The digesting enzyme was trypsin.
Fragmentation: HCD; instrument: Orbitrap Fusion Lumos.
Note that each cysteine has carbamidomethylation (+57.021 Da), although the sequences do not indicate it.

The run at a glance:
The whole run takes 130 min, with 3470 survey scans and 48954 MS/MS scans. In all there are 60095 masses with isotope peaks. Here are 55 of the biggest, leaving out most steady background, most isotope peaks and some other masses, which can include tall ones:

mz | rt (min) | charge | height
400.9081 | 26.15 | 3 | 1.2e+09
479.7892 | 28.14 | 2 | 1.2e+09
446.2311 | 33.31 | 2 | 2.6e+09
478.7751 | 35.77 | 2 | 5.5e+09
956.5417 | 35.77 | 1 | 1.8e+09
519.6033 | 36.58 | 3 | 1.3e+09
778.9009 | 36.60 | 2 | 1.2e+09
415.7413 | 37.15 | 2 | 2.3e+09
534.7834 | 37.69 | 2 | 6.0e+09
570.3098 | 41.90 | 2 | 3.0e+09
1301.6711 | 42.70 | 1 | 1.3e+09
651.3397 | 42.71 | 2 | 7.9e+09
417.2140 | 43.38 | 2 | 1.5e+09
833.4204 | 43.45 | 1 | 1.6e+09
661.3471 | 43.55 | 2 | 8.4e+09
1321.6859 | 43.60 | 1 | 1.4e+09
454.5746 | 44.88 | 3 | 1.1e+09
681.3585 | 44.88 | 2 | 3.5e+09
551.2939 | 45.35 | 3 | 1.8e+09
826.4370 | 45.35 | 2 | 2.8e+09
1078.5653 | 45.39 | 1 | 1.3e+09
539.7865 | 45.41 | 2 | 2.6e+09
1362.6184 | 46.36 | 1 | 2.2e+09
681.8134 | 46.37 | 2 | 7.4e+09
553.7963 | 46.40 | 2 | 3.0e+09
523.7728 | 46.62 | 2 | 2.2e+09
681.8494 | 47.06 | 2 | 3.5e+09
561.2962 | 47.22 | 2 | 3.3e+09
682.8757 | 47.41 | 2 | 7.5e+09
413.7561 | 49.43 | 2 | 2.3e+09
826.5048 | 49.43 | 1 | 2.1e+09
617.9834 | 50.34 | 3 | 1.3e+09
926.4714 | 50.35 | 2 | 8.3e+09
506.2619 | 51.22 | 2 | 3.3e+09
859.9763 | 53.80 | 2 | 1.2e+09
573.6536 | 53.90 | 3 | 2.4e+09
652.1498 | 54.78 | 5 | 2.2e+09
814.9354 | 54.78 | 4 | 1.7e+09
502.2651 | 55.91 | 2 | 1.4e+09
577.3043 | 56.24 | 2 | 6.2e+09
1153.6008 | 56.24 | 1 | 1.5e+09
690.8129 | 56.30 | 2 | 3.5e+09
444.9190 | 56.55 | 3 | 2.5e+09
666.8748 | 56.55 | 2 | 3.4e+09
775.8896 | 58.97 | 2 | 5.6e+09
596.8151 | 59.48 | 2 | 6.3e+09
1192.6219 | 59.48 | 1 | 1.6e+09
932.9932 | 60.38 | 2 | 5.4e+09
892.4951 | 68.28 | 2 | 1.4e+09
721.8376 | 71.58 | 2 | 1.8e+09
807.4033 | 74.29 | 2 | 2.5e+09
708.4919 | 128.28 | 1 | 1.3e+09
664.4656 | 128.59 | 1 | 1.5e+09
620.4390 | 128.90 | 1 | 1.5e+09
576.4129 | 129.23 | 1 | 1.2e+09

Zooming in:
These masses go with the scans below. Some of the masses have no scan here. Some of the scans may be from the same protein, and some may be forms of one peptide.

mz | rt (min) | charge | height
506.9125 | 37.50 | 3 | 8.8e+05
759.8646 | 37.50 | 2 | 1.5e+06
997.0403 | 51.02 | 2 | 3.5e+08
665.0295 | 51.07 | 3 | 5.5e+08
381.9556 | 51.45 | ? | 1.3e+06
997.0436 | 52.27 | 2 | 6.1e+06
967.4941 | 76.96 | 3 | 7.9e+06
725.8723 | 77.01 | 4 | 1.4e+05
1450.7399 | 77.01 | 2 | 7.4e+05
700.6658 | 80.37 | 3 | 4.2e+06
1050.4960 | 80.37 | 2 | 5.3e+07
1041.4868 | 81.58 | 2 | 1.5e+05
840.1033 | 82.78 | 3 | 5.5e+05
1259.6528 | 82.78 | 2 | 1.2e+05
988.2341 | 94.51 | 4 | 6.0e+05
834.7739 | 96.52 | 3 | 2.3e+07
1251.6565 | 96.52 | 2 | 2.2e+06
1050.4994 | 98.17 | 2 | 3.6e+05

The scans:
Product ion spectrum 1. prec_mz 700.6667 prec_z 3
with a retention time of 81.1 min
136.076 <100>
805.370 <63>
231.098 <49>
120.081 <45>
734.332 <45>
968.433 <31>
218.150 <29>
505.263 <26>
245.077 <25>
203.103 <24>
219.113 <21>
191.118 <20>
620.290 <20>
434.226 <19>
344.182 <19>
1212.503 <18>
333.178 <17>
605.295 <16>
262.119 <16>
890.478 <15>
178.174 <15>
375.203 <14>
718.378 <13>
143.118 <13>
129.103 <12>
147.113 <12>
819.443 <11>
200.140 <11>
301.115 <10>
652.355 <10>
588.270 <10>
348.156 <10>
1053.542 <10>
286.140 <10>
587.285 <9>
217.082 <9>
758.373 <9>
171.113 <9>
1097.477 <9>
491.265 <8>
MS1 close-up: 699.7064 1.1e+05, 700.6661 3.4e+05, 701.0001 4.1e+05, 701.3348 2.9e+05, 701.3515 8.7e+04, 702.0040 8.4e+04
Candidates, best first: {"TEIFNIGLDEYANDATDAK": 0.99}
Peak assignments:
147.113: y1
218.150: y2
333.178: y3
434.226: y4
505.263: y5
620.290: y6
734.332: y7
805.370: y8
968.433: y9
1097.477: y10
1212.503: y11
231.098: b2
344.182: b3
605.295: b5
718.378: b6
129.103: y1-H2O
200.140: y2-H2O
587.285: b5-H2O
588.270: b5-NH3
758.373: b7-NH3
203.103: a2
143.118: internal IG-CO
171.113: internal IG
217.082: internal TD
245.077: internal DE
262.119: internal FN
286.140: internal GLD
301.115: internal AND
375.203: internal IFN
120.081: immonium F
136.076: immonium Y

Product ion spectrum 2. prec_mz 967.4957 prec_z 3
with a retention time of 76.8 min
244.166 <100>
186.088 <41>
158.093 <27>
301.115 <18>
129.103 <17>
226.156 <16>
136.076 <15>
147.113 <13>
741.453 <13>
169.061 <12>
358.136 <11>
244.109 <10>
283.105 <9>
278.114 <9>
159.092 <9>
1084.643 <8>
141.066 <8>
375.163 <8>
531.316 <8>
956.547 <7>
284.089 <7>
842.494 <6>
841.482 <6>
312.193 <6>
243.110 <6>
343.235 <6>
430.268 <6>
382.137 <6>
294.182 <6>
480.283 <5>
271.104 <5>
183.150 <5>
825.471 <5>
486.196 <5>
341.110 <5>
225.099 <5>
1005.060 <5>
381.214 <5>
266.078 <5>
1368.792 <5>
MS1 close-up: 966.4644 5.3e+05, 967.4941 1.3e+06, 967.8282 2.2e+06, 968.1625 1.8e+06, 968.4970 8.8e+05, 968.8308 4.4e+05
Candidates, best first: {"NADGQGWYNLDQGLNGIKNTPITSVPK": 0.99}
Peak assignments:
147.113: y1
244.166: y2
343.235: y3
430.268: y4
531.316: y5
741.453: y7
842.494: y8
956.547: y9
1084.643: y10
1368.792: y13
1005.060: y19++
186.088: b2
301.115: b3
358.136: b4
486.196: b5
129.103: y1-H2O
226.156: y2-H2O
825.471: y8-NH3
169.061: b2-NH3
283.105: b3-H2O
284.089: b3-NH3
341.110: b4-NH3
158.093: a2
243.110: internal GQG
244.109: internal GW
278.114: internal YN
294.182: internal TPI-H2O
312.193: internal TPI
136.076: immonium Y
159.092: immonium W

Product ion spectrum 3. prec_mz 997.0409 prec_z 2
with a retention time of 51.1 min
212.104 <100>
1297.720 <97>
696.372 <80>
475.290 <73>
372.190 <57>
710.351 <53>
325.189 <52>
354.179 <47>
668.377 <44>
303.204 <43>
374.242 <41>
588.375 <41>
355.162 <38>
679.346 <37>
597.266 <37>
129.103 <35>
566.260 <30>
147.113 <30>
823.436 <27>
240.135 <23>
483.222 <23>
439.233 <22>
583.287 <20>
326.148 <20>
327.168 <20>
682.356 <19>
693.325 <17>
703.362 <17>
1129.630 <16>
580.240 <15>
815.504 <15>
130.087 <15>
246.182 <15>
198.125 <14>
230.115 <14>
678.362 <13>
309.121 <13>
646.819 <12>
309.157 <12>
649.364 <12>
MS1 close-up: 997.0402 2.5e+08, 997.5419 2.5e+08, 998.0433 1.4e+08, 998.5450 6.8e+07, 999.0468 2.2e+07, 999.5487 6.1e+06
Candidates, best first: {"KENPNLPAGQENIITAGVK": 0.99}
Peak assignments:
147.113: y1
246.182: y2
303.204: y3
374.242: y4
475.290: y5
588.375: y6
815.504: y8
1129.630: y11
1297.720: y13
649.364: y13++
372.190: b3
583.287: b5
696.372: b6
646.819: b12++
703.362: b13++
129.103: y1-H2O
130.087: y1-NH3
240.135: b2-H2O
354.179: b3-H2O
355.162: b3-NH3
566.260: b5-NH3
678.362: b6-H2O
679.346: b6-NH3
668.377: a6
212.104: internal NP
230.115: internal TAG
325.189: internal PNL
326.148: internal NPN
439.233: internal NPNL
483.222: internal PAGQE
597.266: internal PAGQEN

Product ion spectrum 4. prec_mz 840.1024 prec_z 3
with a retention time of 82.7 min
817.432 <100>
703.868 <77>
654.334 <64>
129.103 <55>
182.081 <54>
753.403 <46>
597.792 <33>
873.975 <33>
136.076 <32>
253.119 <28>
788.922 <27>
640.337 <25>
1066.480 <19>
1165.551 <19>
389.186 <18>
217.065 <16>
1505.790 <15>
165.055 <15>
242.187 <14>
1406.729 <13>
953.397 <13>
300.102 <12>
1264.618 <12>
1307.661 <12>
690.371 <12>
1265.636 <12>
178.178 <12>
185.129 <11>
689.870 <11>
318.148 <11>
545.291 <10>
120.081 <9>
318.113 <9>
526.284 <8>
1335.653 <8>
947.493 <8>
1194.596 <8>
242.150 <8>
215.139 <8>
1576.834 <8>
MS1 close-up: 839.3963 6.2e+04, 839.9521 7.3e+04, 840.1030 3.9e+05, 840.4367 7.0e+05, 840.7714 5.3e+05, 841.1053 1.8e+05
Candidates, best first: {"KLPETGTHDSAGLVVAGLM(ox)STLAAY": 0.90}
Peak assignments:
182.081: y1
253.119: y2
242.187: b2
597.792: b12++
1307.661: b13
654.334: b13++
1406.729: b14
703.868: b14++
1505.790: b15
753.403: b15++
1576.834: b16
788.922: b16++
817.432: b17++
873.975: b18++
947.493: b19++
185.129: internal LA
215.139: internal TL
242.150: internal AGL
318.148: internal GLM(ox)
389.186: internal AGLM(ox)
136.076: immonium Y

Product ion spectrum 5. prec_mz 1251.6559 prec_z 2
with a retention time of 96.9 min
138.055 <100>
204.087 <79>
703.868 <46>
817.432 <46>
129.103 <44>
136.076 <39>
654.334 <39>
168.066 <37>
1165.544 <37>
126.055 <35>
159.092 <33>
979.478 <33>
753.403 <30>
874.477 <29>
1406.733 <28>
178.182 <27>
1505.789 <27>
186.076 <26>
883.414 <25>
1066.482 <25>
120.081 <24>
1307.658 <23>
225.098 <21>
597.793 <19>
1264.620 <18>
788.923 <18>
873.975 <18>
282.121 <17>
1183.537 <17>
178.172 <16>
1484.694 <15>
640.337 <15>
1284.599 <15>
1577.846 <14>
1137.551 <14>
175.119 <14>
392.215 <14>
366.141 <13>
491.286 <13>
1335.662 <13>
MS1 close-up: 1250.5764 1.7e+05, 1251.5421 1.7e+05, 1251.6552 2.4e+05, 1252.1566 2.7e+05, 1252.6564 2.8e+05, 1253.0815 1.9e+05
Compared with scan 4, the neutral mass is about 15.99 Da lighter. Shared peaks include that scan's b13++, b14, b14++, b15, b15++, b16++, b17++ and b18++.
Candidates, best first: {"KLPETGTHDSAGLVVAGLMSTLAAY": 0.90}
Peak assignments:
979.478: b9
1137.551: b11
597.793: b12++
1307.658: b13
654.334: b13++
1406.733: b14
703.868: b14++
1505.789: b15
753.403: b15++
788.923: b16++
817.432: b17++
873.975: b18++
136.076: immonium Y
874.477: b18++ iso1

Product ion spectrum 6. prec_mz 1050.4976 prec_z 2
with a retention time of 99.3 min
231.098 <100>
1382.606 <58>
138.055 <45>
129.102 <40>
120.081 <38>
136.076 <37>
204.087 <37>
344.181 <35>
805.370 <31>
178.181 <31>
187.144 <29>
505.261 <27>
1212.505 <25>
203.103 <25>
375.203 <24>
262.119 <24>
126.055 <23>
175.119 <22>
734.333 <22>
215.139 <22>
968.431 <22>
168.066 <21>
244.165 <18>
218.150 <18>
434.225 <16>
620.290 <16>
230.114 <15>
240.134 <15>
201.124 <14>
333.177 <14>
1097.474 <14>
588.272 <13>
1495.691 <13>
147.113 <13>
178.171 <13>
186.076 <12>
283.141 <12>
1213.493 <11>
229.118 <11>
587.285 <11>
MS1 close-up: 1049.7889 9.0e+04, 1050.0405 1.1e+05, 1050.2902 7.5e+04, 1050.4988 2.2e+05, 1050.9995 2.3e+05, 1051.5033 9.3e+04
The same neutral mass as scan 1, at another charge, but 18 min later. Recurring here: scan 1's y4, y5, y6, y7, y8, y9, y10 and y11.
Candidates, best first: {"TEIFNIGLDEYANDATDAK": 0.99}
Peak assignments:
147.113: y1
218.150: y2
333.177: y3
434.225: y4
505.261: y5
620.290: y6
734.333: y7
805.370: y8
968.431: y9
1097.474: y10
1212.505: y11
1382.606: y13
1495.691: y14
231.098: b2
344.181: b3
129.102: y1-H2O
201.124: y2-NH3
587.285: b5-H2O
588.272: b5-NH3
203.103: a2
229.118: internal LD
262.119: internal FN
375.203: internal IFN
120.081: immonium F
136.076: immonium Y

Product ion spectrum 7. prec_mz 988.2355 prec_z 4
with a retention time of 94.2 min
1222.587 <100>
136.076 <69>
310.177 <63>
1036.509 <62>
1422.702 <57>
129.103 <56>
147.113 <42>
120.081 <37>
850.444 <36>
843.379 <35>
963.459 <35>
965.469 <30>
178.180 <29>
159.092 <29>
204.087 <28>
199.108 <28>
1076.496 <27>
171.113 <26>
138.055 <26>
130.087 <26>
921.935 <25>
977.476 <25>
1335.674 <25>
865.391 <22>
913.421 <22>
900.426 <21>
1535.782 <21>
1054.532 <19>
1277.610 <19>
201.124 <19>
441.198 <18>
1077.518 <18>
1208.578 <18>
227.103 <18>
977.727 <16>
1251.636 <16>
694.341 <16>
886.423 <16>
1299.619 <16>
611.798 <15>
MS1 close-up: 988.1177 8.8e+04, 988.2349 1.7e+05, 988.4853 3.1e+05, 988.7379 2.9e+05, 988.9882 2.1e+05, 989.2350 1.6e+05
Candidates, best first: {"TPFNQLASTKYPEVDLPTVGSMLSIWADRPSAEYK with a calcium ion in place of two protons (+37.947 Da) (unlocalised)": 0.40}
Peak assignments:
147.113: y1
310.177: y2
694.341: y6
850.444: y7
965.469: y8
1036.509: y9
1222.587: y10
611.798: y10++
1335.674: y11
1422.702: y12
1535.782: y13
1054.532: y19++
900.426: y24+++
199.108: b2
1251.636: b11
865.391: b15++
921.935: b16++
129.103: y1-H2O
130.087: y1-NH3
913.421: b16-NH3++
1299.619: b24-NH3++
171.113: a2
201.124: internal TV
120.081: immonium F
136.076: immonium Y
159.092: immonium W

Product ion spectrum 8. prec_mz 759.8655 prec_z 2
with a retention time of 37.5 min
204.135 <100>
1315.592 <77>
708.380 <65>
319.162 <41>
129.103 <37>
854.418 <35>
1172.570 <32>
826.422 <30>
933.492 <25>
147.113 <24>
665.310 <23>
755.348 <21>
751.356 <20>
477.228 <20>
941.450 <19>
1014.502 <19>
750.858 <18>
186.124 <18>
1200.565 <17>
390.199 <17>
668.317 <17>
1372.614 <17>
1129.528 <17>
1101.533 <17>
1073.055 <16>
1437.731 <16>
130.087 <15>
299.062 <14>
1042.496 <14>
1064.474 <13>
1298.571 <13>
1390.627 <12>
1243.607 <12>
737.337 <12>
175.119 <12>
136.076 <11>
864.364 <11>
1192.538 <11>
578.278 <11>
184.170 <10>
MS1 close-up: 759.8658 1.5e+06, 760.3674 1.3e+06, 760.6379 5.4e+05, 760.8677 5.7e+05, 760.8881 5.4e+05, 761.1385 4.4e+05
Candidates, best first: {"RSNFYSVSTSADGK": 0.99}
Peak assignments:
147.113: y1
204.135: y2
319.162: y3
390.199: y4
477.228: y5
578.278: y6
665.310: y7
668.317: b5
755.348: b6
854.418: b7
941.450: b8
1042.496: b9
1129.528: b10
1200.565: b11
1315.592: b12
1372.614: b13
129.103: y1-H2O
130.087: y1-NH3
186.124: y2-H2O
737.337: b6-H2O
1298.571: b12-NH3
826.422: a7
1014.502: a9
1101.533: a10
1172.570: a11
750.858: precursor-H2O++
751.356: precursor-NH3++
136.076: immonium Y

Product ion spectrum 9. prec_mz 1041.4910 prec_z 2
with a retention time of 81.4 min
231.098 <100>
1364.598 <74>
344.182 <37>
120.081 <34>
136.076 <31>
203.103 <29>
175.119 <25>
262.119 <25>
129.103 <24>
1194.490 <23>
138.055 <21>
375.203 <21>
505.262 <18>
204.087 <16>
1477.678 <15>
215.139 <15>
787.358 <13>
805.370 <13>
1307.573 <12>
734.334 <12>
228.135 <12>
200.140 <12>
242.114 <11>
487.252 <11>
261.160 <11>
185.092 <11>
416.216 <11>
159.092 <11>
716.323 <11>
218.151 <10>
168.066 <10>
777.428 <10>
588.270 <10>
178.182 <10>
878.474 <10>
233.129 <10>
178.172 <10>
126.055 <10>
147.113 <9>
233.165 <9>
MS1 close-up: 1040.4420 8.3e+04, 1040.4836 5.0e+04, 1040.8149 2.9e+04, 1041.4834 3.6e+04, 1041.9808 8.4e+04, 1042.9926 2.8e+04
Candidates, best first: no reliable match

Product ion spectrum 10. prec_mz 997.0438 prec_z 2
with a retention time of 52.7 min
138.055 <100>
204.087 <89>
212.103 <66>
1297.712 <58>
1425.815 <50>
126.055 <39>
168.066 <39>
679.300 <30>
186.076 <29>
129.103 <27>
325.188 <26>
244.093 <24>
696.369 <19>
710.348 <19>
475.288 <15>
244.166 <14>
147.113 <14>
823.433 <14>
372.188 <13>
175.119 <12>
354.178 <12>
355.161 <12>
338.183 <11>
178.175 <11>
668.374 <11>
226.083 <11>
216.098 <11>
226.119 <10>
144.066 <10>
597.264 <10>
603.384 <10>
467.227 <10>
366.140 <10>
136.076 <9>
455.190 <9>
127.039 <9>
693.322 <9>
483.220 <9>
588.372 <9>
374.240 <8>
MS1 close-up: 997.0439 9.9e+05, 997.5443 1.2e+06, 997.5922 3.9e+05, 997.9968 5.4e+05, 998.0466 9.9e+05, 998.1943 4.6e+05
The same precursor as scan 3, but 2 min later. The peaks in common include scan 3's b3, b6, y1, y4, y5, y6 and y13.
Candidates, best first: {"KENPNLPAGQENIITAGVK": 0.90}
Peak assignments:
147.113: y1
374.240: y4
475.288: y5
588.372: y6
1297.712: y13
372.188: b3
696.369: b6
129.103: y1-H2O
354.178: b3-H2O
355.161: b3-NH3
668.374: a6

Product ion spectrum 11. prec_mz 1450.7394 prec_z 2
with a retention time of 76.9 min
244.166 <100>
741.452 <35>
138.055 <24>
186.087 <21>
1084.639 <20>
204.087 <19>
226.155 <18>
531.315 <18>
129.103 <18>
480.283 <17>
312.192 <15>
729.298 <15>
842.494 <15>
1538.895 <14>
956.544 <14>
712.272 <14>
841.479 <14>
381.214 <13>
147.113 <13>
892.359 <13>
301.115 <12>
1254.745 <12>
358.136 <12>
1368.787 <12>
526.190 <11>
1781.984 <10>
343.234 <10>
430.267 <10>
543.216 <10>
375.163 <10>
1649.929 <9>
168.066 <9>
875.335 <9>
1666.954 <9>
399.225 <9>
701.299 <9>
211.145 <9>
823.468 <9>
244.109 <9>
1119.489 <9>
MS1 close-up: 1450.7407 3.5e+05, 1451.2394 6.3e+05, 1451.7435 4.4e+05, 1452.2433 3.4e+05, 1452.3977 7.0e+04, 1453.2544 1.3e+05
Same neutral mass as scan 2, in a different charge state and at about the same time. Shared peaks include that scan's y3, y4, y5, y7, y8, y9, y10 and y13.
Candidates, best first: {"NADGQGWYNLDQGLNGIKNTPITSVPK": 0.99}
Peak assignments:
147.113: y1
244.166: y2
343.234: y3
430.267: y4
531.315: y5
741.452: y7
842.494: y8
956.544: y9
1084.639: y10
1254.745: y12
1368.787: y13
1538.895: y15
1666.954: y16
1781.984: y17
186.087: b2
301.115: b3
358.136: b4
543.216: b6
729.298: b7
892.359: b8
1119.489: b10
129.103: y1-H2O
226.155: y2-H2O
1649.929: y16-NH3
526.190: b6-NH3
712.272: b7-NH3
875.335: b8-NH3
701.299: a7
211.145: internal PI
244.109: internal GW
312.192: internal TPI
399.225: internal PITS

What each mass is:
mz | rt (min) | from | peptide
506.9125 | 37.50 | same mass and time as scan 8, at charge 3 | RSNFYSVSTSADGK
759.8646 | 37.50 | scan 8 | RSNFYSVSTSADGK
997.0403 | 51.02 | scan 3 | KENPNLPAGQENIITAGVK
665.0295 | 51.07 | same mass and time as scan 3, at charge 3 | KENPNLPAGQENIITAGVK
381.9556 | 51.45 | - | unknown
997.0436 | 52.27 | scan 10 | KENPNLPAGQENIITAGVK
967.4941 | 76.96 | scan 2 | NADGQGWYNLDQGLNGIKNTPITSVPK
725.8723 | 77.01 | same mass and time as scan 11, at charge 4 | NADGQGWYNLDQGLNGIKNTPITSVPK
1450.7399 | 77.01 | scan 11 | NADGQGWYNLDQGLNGIKNTPITSVPK
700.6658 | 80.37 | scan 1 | TEIFNIGLDEYANDATDAK
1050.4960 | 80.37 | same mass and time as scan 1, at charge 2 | TEIFNIGLDEYANDATDAK
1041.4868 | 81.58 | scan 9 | unknown
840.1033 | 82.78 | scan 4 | KLPETGTHDSAGLVVAGLM(ox)STLAAY
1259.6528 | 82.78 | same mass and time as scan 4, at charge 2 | KLPETGTHDSAGLVVAGLM(ox)STLAAY
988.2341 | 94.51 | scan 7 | TPFNQLASTKYPEVDLPTVGSMLSIWADRPSAEYK and a calcium ion in place of two protons (+37.947 Da), position not fixed by the fragments (only a guess)
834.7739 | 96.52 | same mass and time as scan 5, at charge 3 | KLPETGTHDSAGLVVAGLMSTLAAY
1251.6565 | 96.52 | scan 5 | KLPETGTHDSAGLVVAGLMSTLAAY
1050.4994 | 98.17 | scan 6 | TEIFNIGLDEYANDATDAK